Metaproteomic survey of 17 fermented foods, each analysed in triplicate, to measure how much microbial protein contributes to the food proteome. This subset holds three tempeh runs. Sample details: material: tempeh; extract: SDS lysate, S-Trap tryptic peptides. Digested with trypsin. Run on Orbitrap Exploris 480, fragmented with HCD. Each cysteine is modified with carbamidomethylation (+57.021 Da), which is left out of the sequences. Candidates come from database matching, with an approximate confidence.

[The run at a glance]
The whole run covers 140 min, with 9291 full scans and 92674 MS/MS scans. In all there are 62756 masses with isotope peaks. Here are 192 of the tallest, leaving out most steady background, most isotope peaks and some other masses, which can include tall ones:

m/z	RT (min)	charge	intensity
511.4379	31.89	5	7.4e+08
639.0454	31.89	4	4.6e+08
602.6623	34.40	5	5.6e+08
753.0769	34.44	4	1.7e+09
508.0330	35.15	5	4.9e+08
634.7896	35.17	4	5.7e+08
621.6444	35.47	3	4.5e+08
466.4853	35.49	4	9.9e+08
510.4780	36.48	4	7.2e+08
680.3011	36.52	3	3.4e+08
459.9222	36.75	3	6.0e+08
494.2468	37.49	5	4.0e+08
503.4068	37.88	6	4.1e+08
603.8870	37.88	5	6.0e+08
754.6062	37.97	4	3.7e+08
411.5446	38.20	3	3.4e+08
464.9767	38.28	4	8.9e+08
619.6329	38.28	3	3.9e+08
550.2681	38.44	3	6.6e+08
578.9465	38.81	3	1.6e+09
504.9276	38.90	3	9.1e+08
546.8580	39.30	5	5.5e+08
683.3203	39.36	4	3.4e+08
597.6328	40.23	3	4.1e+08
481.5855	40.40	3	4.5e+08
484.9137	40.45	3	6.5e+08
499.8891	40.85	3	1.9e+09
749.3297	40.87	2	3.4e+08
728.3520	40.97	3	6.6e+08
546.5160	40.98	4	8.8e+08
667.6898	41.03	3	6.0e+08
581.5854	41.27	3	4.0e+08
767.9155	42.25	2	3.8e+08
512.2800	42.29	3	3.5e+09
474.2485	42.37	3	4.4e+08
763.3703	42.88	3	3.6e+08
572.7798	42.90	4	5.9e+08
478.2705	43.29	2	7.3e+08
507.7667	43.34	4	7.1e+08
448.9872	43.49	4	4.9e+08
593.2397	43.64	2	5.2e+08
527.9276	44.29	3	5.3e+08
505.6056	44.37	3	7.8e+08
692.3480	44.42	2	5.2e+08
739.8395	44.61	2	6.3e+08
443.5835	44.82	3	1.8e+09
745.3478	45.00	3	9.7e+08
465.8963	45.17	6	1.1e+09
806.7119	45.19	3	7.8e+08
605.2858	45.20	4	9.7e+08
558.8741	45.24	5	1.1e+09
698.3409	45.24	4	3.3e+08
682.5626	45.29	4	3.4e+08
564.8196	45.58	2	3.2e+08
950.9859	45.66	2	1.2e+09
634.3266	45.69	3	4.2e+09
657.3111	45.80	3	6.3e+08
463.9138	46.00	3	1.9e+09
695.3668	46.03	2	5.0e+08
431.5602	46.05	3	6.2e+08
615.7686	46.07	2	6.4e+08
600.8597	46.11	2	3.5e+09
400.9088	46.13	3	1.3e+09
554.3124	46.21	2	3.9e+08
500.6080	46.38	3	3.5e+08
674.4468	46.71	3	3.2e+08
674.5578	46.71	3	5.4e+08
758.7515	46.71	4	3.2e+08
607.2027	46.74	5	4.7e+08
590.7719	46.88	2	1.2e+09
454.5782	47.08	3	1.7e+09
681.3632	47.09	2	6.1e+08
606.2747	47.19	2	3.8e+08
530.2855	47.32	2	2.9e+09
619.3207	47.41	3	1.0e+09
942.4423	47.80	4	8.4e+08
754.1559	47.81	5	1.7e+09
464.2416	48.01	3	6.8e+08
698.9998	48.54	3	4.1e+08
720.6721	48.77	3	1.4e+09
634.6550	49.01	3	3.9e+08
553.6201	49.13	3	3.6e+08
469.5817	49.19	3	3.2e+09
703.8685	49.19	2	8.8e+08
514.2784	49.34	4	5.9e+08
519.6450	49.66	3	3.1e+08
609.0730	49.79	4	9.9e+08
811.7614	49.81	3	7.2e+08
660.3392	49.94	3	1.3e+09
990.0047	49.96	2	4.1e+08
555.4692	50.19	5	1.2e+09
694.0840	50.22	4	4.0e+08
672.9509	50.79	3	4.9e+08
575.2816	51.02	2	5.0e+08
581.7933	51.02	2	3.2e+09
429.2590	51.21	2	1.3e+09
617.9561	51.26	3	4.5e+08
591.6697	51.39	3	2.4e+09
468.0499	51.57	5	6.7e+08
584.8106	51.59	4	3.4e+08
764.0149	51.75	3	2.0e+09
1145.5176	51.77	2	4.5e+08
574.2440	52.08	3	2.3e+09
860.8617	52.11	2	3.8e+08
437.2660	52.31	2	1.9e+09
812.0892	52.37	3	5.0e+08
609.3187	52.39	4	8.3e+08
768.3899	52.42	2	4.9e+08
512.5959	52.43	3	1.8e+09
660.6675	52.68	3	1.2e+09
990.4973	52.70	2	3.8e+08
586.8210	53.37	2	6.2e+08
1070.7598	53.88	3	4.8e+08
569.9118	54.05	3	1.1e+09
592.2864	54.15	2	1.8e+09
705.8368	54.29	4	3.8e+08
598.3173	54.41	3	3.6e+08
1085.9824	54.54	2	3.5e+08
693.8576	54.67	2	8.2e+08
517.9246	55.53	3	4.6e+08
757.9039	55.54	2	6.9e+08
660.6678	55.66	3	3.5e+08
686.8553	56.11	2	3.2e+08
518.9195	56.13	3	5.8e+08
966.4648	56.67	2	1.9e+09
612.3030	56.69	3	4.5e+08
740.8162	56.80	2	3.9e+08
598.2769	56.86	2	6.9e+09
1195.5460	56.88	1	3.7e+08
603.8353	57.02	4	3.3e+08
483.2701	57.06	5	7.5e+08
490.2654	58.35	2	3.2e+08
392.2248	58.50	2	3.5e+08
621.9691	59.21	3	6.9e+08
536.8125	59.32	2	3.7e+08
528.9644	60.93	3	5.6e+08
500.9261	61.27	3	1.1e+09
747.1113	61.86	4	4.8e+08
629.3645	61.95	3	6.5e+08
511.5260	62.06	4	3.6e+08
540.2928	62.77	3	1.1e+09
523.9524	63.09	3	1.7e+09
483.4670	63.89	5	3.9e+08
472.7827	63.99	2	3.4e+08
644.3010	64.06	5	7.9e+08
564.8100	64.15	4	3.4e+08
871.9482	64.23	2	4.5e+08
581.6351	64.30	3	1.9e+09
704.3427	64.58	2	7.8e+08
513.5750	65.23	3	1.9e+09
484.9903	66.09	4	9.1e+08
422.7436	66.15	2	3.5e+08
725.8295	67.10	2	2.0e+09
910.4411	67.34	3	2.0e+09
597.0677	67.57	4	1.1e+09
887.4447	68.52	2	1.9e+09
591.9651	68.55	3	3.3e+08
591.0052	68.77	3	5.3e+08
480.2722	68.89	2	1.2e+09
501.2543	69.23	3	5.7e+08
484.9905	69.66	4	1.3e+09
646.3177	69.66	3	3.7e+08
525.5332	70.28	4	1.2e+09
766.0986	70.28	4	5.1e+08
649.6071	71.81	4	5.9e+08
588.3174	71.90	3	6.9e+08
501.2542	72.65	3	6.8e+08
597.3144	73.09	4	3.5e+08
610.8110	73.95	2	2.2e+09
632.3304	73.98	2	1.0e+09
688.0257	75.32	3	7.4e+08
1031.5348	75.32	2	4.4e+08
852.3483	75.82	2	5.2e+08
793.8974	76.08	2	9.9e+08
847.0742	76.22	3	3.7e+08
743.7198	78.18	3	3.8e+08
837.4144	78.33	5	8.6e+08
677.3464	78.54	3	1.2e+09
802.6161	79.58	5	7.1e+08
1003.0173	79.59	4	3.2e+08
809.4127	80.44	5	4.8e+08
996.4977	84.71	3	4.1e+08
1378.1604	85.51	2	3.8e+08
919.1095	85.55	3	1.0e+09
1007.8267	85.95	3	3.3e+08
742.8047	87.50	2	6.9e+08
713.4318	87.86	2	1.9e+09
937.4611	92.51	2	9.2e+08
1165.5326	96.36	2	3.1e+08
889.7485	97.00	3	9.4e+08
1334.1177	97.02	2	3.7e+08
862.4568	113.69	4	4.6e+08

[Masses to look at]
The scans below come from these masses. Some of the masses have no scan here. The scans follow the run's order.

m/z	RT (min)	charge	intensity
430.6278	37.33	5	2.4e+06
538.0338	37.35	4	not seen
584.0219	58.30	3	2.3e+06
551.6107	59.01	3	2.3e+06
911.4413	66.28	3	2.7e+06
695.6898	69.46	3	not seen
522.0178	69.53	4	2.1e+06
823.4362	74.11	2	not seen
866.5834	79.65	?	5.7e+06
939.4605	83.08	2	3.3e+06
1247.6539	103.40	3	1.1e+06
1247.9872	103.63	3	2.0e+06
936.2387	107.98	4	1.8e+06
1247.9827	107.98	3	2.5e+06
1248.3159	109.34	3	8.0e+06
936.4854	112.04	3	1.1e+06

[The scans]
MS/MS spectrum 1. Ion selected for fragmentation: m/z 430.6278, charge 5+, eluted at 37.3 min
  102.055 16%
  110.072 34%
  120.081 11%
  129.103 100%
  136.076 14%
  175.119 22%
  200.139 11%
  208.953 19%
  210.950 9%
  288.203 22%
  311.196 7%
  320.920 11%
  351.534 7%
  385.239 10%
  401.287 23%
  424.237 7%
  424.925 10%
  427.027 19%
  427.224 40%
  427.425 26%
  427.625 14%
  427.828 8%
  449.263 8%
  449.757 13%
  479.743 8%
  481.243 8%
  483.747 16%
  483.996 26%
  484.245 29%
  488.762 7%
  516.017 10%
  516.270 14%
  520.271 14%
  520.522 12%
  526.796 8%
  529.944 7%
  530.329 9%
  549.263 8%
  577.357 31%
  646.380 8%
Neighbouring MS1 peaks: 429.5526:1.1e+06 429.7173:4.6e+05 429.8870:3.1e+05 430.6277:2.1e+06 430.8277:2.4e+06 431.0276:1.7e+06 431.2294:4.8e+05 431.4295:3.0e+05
Annotated peaks: p-NH3^5 427.224; immonium H 110.072; p-NH3^5 13C 427.425; y3+ 401.287; y2+ 288.203; y1+ 175.119; p-H2O^5 427.027; immonium E 102.055; p-NH3^5 13C2 427.625; immonium Y 136.076; y7-NH3++ 449.757; b2+ 200.139; y4+ 530.329; b9++ 549.263; y7-H2O++ 449.263; y8++ 526.796; p-NH3^5 13C3 427.828; y12+++ 529.944; y8+++ 351.534
Best hit: AKQYAKEYDHQEKELIR
Estimated confidence: highly likely

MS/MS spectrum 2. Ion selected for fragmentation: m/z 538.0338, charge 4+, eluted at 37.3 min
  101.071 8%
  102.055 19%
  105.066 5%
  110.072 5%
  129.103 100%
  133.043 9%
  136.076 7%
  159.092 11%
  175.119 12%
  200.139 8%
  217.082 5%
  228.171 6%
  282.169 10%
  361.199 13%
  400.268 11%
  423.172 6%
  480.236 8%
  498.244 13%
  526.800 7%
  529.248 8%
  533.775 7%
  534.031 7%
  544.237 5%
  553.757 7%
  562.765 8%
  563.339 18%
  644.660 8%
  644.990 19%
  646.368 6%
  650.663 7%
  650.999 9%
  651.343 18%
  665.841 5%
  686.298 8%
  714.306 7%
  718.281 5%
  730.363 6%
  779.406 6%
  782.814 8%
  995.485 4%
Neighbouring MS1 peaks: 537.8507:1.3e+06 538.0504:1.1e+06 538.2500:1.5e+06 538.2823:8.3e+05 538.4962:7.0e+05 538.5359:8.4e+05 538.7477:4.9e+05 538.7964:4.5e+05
Same neutral mass as scan 1, in a different charge state and at about the same time. Shared peaks include that scan's b2+, y1+ and y8++.
Annotated peaks: immonium E 102.055; y1+ 175.119; y15+++ 13C 650.999; immonium Q 101.071; b2+ 200.139; y8++ 526.800; p-NH3++++ 533.775; y15+++ 650.663; immonium Y 136.076; y11++ 730.363; immonium H 110.072; y10++ 665.841
Best hit: AKQYAKEYDHQEKELIR
Estimated confidence: highly likely

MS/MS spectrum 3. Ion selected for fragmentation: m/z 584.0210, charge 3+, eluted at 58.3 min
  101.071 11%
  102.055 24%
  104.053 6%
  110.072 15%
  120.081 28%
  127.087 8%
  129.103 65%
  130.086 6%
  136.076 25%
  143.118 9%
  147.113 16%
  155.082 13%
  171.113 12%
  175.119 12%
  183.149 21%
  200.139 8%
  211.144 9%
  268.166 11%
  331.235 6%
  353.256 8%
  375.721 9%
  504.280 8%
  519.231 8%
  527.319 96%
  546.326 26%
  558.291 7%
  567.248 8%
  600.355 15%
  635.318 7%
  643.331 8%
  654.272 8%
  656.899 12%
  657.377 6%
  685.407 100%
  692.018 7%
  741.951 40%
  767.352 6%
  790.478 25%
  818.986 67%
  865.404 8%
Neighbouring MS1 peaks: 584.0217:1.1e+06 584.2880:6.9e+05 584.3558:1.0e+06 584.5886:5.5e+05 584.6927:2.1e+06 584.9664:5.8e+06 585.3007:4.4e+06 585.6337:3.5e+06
Annotated peaks: y13++ 685.407; y15+++ 527.319; y16++ 818.986; y1-H2O+ 129.103; y14++ 741.951; y16+++ 546.326; y15++ 790.478; immonium E 102.055; int PL-CO 183.149; y1+ 147.113; y11++ 600.355; int GP 155.082; y12++ 656.899; b2+ 171.113; b3+ 268.166; int PL 211.144; a2+ 143.118; int GP-CO 127.087; y2-H2O+ 200.139; y1-NH3+ 130.086; y3+ 331.235
Best hit: IGPLGLSPK[Methyl]KIGEDIAK
Estimated confidence: less likely
Other possibilities: IGPLGLSPKK[Methyl]IGEDIAK, less likely; IGPLGLSPKKIGED[Methyl]IAK, less likely; IGPLGLSPKKIGE[Methyl]DIAK, less likely
The doubt is over which residue is modified.

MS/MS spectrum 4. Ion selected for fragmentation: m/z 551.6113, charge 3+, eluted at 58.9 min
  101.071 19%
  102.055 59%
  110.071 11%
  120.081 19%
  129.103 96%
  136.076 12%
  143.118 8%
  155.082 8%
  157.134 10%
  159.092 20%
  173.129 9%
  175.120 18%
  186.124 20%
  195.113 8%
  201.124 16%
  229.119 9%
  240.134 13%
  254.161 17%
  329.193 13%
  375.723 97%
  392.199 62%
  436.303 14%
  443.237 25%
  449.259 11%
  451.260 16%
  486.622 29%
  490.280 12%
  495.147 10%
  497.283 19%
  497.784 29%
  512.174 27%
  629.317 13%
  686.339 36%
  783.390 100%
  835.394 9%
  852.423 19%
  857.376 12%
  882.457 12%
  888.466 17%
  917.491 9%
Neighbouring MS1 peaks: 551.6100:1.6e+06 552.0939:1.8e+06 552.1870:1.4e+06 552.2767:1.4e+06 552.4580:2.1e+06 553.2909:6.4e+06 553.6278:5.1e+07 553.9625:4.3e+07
Annotated peaks: y7+ 783.390; y7++ 392.199; a1+ 102.055; y6+ 686.339; b5-H2O+ 512.174; y4+ 443.237; immonium W 159.092; b8-H2O+ 852.423; y1+ 175.120; y2-H2O+ 254.161; int DL-CO 201.124; y5+ 629.317; y3+ 329.193; y8+ 882.457; int DL 229.119; int PG 155.082
Best hit: EGNNDLKVPGWNGPR
Estimated confidence: almost certain

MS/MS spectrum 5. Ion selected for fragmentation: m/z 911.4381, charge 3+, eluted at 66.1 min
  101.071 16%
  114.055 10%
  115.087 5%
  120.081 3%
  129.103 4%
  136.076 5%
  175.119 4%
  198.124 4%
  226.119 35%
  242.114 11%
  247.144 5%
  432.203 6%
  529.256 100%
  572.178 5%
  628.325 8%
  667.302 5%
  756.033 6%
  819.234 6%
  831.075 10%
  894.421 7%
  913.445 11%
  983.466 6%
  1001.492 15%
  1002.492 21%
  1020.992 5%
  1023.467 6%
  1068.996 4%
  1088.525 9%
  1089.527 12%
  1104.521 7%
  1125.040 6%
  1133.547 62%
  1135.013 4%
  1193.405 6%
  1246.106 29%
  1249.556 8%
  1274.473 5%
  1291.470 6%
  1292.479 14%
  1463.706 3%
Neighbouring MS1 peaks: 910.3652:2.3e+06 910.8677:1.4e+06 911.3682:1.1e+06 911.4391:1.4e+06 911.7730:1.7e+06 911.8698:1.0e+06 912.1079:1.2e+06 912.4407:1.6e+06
Annotated peaks: y20++ 1133.547; y22++ 1246.106; immonium Q 101.071; y16++ 913.445; b2+ 242.114; y22+++ 831.075; b1+ 114.055; b20-H2O++ 1088.525; y7+ 894.421; y20-NH3++ 1125.040; y8+ 1023.467; y18++ 1020.992; y5+ 667.302; y1+ 175.119; y13+ 1463.706; immonium F 120.081
Best hit: [Acetyl]-AQPQPQSQPQHGQAALEQVQCFGR
Estimated confidence: highly likely

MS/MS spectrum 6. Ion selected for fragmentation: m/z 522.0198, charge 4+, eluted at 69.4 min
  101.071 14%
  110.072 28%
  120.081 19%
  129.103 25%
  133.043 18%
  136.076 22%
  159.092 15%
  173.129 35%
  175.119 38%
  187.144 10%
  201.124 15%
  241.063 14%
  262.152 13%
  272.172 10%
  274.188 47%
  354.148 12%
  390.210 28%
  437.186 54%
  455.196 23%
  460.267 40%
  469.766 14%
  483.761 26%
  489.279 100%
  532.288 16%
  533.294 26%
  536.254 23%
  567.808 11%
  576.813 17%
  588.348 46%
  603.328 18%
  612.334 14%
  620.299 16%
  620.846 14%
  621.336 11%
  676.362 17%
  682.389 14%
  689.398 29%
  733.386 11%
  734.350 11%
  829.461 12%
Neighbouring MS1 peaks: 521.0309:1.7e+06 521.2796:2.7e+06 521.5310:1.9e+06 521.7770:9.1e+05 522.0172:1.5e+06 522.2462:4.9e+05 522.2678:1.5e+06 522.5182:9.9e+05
Annotated peaks: y2+ 274.188; y3+ 460.267; y1+ 175.119; a2+ 173.129; immonium H 110.072; b8++ 483.761; b9++ 533.294; immonium F 120.081; immonium C(cam) 133.043; b11-H2O++ 603.328; b10++ 576.813; b12++ 676.362; y4+ 620.299; immonium W 159.092; b2+ 201.124; b11++ 612.334; immonium Q 101.071; b6+ 682.389; b7+ 829.461; b13++ 733.386; b10-H2O++ 567.808
Best hit: SLLRPDFHVSAQNCWVR
Estimated confidence: almost certain

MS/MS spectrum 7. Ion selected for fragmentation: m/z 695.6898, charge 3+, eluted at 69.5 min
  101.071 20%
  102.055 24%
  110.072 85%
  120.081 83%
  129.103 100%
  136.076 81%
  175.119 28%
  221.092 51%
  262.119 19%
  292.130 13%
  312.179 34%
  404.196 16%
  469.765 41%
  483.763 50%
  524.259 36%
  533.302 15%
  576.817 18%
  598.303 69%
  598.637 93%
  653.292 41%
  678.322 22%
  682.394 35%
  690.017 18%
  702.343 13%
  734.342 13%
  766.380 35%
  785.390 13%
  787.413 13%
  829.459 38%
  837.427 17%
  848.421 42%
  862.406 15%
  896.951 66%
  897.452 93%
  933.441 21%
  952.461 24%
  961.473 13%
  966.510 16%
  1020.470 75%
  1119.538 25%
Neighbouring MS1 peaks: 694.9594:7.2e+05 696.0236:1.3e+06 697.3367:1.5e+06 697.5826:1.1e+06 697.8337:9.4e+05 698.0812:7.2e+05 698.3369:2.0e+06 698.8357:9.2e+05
Same neutral mass as scan 6, in a different charge state and at about the same time. The peaks in common include that scan's b6+, b7+, b8++, b9++, b10++ and y1+.
Annotated peaks: immonium H 110.072; immonium F 120.081; y8+ 1020.470; b8++ 483.763; b7+ 829.459; b6+ 682.394; y1+ 175.119; y9+ 1119.538; y7+ 933.441; immonium Q 101.071; p-NH3+++ 690.017; b10++ 576.817; b8+ 966.510; y6+ 862.406; b9++ 533.302; y5+ 734.342; y11++ 702.343
Best hit: SLLRPDFHVSAQNCWVR
Estimated confidence: almost certain

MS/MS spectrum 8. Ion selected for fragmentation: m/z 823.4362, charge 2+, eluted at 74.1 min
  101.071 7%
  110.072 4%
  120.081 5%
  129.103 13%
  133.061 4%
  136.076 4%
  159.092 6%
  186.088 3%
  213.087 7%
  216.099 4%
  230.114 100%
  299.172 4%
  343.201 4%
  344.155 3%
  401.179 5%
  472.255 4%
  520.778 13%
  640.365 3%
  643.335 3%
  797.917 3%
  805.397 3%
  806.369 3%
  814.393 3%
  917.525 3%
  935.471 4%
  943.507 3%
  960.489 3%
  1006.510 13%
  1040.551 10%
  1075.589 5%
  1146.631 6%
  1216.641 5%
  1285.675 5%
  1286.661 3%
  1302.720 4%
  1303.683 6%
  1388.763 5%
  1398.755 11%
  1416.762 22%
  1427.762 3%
Annotated peaks: y2+ 230.114; b15+ 1416.762; b11+ 1006.510; b15-H2O+ 1398.755; immonium Q 101.071; y2-NH3+ 213.087; y12+ 1146.631; b14+ 1303.683; b14-H2O+ 1285.675; b13+ 1216.641; b4+ 401.179; a15+ 1388.763; y11+ 1075.589; y14+ 1302.720; y1+ 133.061; b10+ 935.471; y3+ 343.201; int AGLG 299.172; b2+ 216.099; immonium H 110.072; int QG 186.088; b14-H2O++ 643.335; y6+ 640.365; b14-NH3+ 1286.661; b3+ 344.155
Best hit: NTQGVAGLGHAPISLPN
Estimated confidence: almost certain

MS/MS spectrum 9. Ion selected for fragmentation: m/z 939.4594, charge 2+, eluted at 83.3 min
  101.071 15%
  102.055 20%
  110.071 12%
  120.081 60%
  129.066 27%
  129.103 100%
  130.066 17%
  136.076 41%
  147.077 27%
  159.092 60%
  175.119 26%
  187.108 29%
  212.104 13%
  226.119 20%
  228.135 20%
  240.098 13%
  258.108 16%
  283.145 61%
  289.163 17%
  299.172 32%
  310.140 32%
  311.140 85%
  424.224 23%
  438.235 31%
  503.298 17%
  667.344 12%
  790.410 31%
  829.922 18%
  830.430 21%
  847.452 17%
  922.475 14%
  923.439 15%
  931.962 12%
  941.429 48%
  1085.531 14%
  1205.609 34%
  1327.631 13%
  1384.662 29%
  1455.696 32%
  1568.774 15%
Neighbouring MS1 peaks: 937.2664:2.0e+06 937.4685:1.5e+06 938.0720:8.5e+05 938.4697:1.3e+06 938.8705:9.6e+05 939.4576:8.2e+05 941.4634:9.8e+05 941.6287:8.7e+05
Annotated peaks: b2+ 311.140; a2+ 283.145; immonium F 120.081; immonium Y 136.076; y2+ 310.140; y3+ 438.235; y1+ 147.077; y1-H2O+ 129.066; b3+ 424.224; immonium E 102.055; b13+ 1568.774; immonium Q 101.071
Best hit: FYLAGNQEQEFLKYQ
Estimated confidence: highly likely

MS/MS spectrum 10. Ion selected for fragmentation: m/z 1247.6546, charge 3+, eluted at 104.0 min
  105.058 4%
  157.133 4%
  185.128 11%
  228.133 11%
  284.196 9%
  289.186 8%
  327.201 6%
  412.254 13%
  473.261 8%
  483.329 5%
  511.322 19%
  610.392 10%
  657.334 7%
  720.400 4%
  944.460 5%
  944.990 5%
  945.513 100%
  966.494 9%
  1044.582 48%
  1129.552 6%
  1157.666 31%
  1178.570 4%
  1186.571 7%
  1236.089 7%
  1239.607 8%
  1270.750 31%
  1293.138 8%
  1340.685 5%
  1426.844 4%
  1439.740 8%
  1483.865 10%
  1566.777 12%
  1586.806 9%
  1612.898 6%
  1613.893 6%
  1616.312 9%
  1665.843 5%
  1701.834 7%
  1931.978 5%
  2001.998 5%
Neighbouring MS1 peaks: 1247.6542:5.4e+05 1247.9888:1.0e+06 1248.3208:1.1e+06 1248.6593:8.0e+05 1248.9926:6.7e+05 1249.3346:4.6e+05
Annotated peaks: y9+ 945.513; y10+ 1044.582; y11+ 1157.666; y12+ 1270.750; b5+ 511.322; b4+ 412.254; b2+ 185.128; int VQ 228.133; b6+ 610.392; y15+ 1483.865; b14+ 1586.806; b3+ 284.196; y9++ 473.261; y3+ 289.186; b13+ 1439.740; int PQNFAV 657.334; b22++ 1186.571; b23++ 1236.089; b15+ 1701.834; y16+ 13C 1613.893; b20++ 1129.552; y16+ 1612.898; int VQV 327.201; b12+ 1340.685; a5+ 483.329; b17++ 944.460; y14+ 1426.844; a2+ 157.133; y7+ 720.400
Best hit: ALVQVVNCNGERVFDGELQEGGVLIVPQNFAVAAK
Estimated confidence: almost certain

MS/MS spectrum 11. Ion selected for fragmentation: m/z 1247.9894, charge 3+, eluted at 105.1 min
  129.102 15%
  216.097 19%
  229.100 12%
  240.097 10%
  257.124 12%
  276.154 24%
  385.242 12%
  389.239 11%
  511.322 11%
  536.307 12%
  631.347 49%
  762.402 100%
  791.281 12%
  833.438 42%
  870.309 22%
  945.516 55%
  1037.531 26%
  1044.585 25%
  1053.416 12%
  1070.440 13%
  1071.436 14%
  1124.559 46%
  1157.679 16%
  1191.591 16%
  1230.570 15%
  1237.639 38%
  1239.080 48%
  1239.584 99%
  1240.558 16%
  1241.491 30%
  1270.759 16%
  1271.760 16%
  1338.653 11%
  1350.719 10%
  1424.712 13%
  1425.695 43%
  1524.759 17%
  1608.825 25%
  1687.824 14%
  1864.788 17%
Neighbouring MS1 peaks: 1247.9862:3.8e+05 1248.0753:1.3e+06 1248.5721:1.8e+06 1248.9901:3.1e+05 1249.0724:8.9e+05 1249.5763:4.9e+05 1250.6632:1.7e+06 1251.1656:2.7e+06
Annotated peaks: y9+ 945.516; b10-H2O+ 1037.531; y10+ 1044.585; y11+ 1157.679; y12+ 13C 1271.760; y12+ 1270.759; y1-H2O+ 129.102; b5+ 511.322
Best hit: ALVQVVNCNGERVFDGELQEGGVLIVPQNFAVAAK with an M+1 precursor
Estimated confidence: about even
Other possibilities: ALVQVVNCN[Deamidated]GERVFDGELQEGGVLIVPQNFAVAAK, less likely

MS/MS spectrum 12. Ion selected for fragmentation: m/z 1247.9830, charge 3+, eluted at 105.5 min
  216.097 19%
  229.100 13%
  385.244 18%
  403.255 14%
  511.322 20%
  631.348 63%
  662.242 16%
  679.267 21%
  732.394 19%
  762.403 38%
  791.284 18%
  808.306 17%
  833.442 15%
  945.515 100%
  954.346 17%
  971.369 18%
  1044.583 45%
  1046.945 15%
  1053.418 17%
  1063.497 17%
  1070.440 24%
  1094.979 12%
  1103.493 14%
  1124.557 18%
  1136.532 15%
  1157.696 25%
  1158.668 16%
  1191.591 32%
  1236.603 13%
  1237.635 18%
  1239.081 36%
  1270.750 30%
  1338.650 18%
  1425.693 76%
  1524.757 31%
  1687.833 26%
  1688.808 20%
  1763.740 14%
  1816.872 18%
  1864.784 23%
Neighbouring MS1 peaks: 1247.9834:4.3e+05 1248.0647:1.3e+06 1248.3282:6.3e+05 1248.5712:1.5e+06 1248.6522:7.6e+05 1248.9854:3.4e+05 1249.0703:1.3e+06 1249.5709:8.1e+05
Annotated peaks: y9+ 945.515; y10+ 1044.583; y12+ 1270.750; b5+ 511.322; b23++ 1236.603
Best hit: ALVQVVNCN[Deamidated]GERVFDGELQEGGVLIVPQNFAVAAK
Estimated confidence: about even
Other possibilities: ALVQVVN[Deamidated]CNGERVFDGELQEGGVLIVPQNFAVAAK, less likely
The doubt is over which residue is modified.

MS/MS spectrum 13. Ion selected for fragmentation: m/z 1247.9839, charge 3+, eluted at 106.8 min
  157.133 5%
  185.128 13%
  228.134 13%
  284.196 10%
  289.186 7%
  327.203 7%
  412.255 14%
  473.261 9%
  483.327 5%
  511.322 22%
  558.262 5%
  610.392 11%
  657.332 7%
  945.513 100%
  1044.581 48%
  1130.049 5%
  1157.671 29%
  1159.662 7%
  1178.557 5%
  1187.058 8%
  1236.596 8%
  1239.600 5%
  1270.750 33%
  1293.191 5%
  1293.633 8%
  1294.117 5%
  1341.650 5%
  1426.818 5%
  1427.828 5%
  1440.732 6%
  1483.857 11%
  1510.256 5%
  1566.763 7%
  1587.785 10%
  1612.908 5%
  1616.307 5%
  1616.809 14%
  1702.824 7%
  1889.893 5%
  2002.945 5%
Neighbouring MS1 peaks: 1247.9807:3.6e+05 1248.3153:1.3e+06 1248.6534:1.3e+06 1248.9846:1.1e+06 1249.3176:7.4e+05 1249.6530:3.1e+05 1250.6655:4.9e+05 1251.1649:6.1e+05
Compared with scan 10, this peptide measures about 0.99 Da heavier. The peaks in common include scan 10's y3+, y9+, y9++, y10+, y11+, y12+, y15+ and y16+. Shifted by that mass, divided by the ion's charge: that scan's b12+ to 1341.650, b13+ to 1440.732, b14+ to 1587.785, b15+ to 1702.824, b22++ to 1187.058.
Annotated peaks: y9+ 945.513; y10+ 1044.581; y12+ 1270.750; y11+ 1157.671; b5+ 511.322; b4+ 412.255; y30++ 13C 1616.809; int VQ 228.134; b2+ 185.128; b6+ 610.392; y15+ 1483.857; b3+ 284.196; b14+ 1587.785; y9++ 473.261; b22++ 1187.058; b23++ 1236.596; int VQV 327.203; y3+ 289.186; int PQNFAV 657.332; y29++ 1566.763; b15+ 1702.824; b13+ 1440.732; y16+ 1612.908; a5+ 483.327; a2+ 157.133; int PQNFA 558.262; y30++ 1616.307; b12+ 1341.650
Best hit: ALVQVVNCN[Deamidated]GERVFDGELQEGGVLIVPQNFAVAAK
Estimated confidence: more likely than not
Other possibilities: ALVQVVN[Deamidated]CNGERVFDGELQEGGVLIVPQNFAVAAK, less likely
The doubt is over which residue is modified.

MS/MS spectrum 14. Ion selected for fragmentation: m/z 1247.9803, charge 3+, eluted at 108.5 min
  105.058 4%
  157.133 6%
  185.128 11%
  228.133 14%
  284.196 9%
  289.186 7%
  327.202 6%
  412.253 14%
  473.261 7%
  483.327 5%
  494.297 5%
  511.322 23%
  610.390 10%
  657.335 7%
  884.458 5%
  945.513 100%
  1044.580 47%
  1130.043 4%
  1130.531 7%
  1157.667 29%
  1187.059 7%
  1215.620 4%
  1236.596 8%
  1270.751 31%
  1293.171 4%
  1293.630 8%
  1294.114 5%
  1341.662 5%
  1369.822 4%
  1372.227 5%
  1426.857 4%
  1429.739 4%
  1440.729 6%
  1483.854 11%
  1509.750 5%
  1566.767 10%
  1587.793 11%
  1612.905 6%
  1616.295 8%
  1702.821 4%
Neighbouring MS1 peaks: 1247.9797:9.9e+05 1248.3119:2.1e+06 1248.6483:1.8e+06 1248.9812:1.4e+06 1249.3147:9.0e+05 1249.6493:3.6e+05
Relative to scan 10, this peptide measures about 0.98 Da heavier. Recurring here: that scan's y9+, y9++, y10+, y11+, y12+, y14+, y15+ and y16+. Moved by the same mass, divided by the ion's charge: that scan's b12+ to 1341.662, b13+ to 1440.729, b14+ to 1587.793, b15+ to 1702.821, b20++ to 1130.043.
Annotated peaks: y9+ 945.513; y10+ 1044.580; y12+ 1270.751; y11+ 1157.667; b5+ 511.322; b4+ 412.253; int VQ 228.133; b2+ 185.128; y15+ 1483.854; b14+ 1587.793; b6+ 610.390; y29++ 1566.767; b3+ 284.196; b23++ 1236.596; y30++ 1616.295; b22++ 1187.059; y3+ 289.186; y9++ 473.261; int PQNFAV 657.335; int VQV 327.202; y16+ 1612.905; b13+ 1440.729; a2+ 157.133; y26++ 1372.227; a5+ 483.327; b8+ 884.458; b5-NH3+ 494.297; y28++ 1509.750; b12+ 1341.662; y14+ 1426.857; y27++ 1429.739; b15+ 1702.821; y13+ 1369.822; b20++ 1130.043
Best hit: ALVQVVNCN[Deamidated]GERVFDGELQEGGVLIVPQNFAVAAK
Estimated confidence: almost certain

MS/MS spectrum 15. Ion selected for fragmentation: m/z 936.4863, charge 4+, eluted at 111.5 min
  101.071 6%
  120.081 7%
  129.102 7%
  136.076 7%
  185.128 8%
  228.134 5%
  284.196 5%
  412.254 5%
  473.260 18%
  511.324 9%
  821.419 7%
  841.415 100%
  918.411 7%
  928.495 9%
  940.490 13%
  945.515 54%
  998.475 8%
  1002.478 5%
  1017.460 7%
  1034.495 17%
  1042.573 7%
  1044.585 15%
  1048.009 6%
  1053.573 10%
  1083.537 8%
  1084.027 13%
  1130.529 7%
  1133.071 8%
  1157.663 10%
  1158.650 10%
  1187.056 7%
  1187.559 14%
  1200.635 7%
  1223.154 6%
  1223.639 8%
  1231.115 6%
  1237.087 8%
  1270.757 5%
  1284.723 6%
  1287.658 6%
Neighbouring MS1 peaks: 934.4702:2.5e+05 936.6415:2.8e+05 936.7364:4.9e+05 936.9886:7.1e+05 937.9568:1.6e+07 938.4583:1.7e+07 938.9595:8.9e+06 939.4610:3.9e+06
Compared with scan 14, the neutral mass is about 1.00 Da heavier. The peaks in common include scan 14's b3+, b4+, b5+, y9+, y9++, y10+, y11+ and y12+. Moved by the same mass, divided by the ion's charge: that scan's b20++ to 1130.529, b22++ to 1187.559, b23++ to 1237.087.
Annotated peaks: y9+ 945.515; y9++ 473.260; y10+ 1044.585; b22++ 1187.559; y11+ 1157.663; b5+ 511.324; y9-NH3+ 928.495; b23++ 1237.087; b2+ 185.128; immonium F 120.081; y1-H2O+ 129.102; b20++ 1130.529; immonium Q 101.071; y12+ 1270.757; b3+ 284.196; b4+ 412.254
Best hit: ALVQVVN[Deamidated]CN[Deamidated]GERVFDGELQEGGVLIVPQNFAVAAK
Estimated confidence: more likely than not
Other possibilities: ALVQVVNCN[Deamidated]GERVFDGELQ[Deamidated]EGGVLIVPQNFAVAAK, less likely
The doubt is over which residue is modified.

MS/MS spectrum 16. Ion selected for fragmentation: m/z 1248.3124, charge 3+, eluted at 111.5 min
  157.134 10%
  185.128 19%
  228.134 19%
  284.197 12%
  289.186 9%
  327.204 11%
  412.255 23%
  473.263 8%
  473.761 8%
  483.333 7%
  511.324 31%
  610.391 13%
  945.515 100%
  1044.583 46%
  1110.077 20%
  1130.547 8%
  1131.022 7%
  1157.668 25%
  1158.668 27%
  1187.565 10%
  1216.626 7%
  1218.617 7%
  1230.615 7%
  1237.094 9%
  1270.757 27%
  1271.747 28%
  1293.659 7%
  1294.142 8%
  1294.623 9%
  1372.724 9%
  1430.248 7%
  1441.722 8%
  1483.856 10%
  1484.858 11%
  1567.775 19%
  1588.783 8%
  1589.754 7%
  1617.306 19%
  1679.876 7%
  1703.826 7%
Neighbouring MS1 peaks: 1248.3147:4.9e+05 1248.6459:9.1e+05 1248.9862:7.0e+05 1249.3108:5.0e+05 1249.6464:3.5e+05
Relative to scan 14, this peptide measures about 1.00 Da heavier. Shared peaks include that scan's b6+, y3+, y9+, y9++, y10+, y11+, y12+ and y15+. Shifted by that mass, divided by the ion's charge: that scan's b13+ to 1441.722, b14+ to 1588.783, b15+ to 1703.826, b20++ to 1130.547, b22++ to 1187.565.
Annotated peaks: y9+ 945.515; y10+ 1044.583; b5+ 511.324; y12+ 1270.757; y11+ 13C 1158.668; y11+ 1157.668; b4+ 412.255; int VQ 228.134; b2+ 185.128; b6+ 610.391; b3+ 284.197; y15+ 13C 1484.858; int VQV 327.204; y15+ 1483.856; a2+ 157.134; b22++ 1187.565; y3+ 289.186; b23++ 1237.094; b20++ 1130.547; y9++ 13C 473.761; y9++ 473.263; b14+ 1588.783; b13+ 1441.722; b15+ 1703.826
Best hit: ALVQVVN[Deamidated]CN[Deamidated]GERVFDGELQEGGVLIVPQNFAVAAK
Estimated confidence: more likely than not
Other possibilities: ALVQVVNCN[Deamidated]GERVFDGELQ[Deamidated]EGGVLIVPQNFAVAAK, less likely
The doubt is over which residue is modified.

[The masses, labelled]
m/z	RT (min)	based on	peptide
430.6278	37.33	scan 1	AKQYAKEYDHQEKELIR
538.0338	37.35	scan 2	AKQYAKEYDHQEKELIR
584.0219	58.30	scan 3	IGPLGLSPK[Methyl]KIGEDIAK (site uncertain)
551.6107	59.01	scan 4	EGNNDLKVPGWNGPR
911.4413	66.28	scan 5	[Acetyl]-AQPQPQSQPQHGQAALEQVQCFGR
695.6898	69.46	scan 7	SLLRPDFHVSAQNCWVR
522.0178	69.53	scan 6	SLLRPDFHVSAQNCWVR
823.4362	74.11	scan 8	NTQGVAGLGHAPISLPN
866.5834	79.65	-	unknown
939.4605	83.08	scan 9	FYLAGNQEQEFLKYQ
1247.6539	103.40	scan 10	ALVQVVNCNGERVFDGELQEGGVLIVPQNFAVAAK
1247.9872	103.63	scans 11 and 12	ALVQVVNCN[Deamidated]GERVFDGELQEGGVLIVPQNFAVAAK (only a guess)
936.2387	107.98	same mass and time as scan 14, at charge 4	ALVQVVNCN[Deamidated]GERVFDGELQEGGVLIVPQNFAVAAK
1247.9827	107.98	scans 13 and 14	ALVQVVNCN[Deamidated]GERVFDGELQEGGVLIVPQNFAVAAK
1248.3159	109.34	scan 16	ALVQVVN[Deamidated]CN[Deamidated]GERVFDGELQEGGVLIVPQNFAVAAK (site uncertain)
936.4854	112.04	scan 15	ALVQVVN[Deamidated]CN[Deamidated]GERVFDGELQEGGVLIVPQNFAVAAK (uncertain)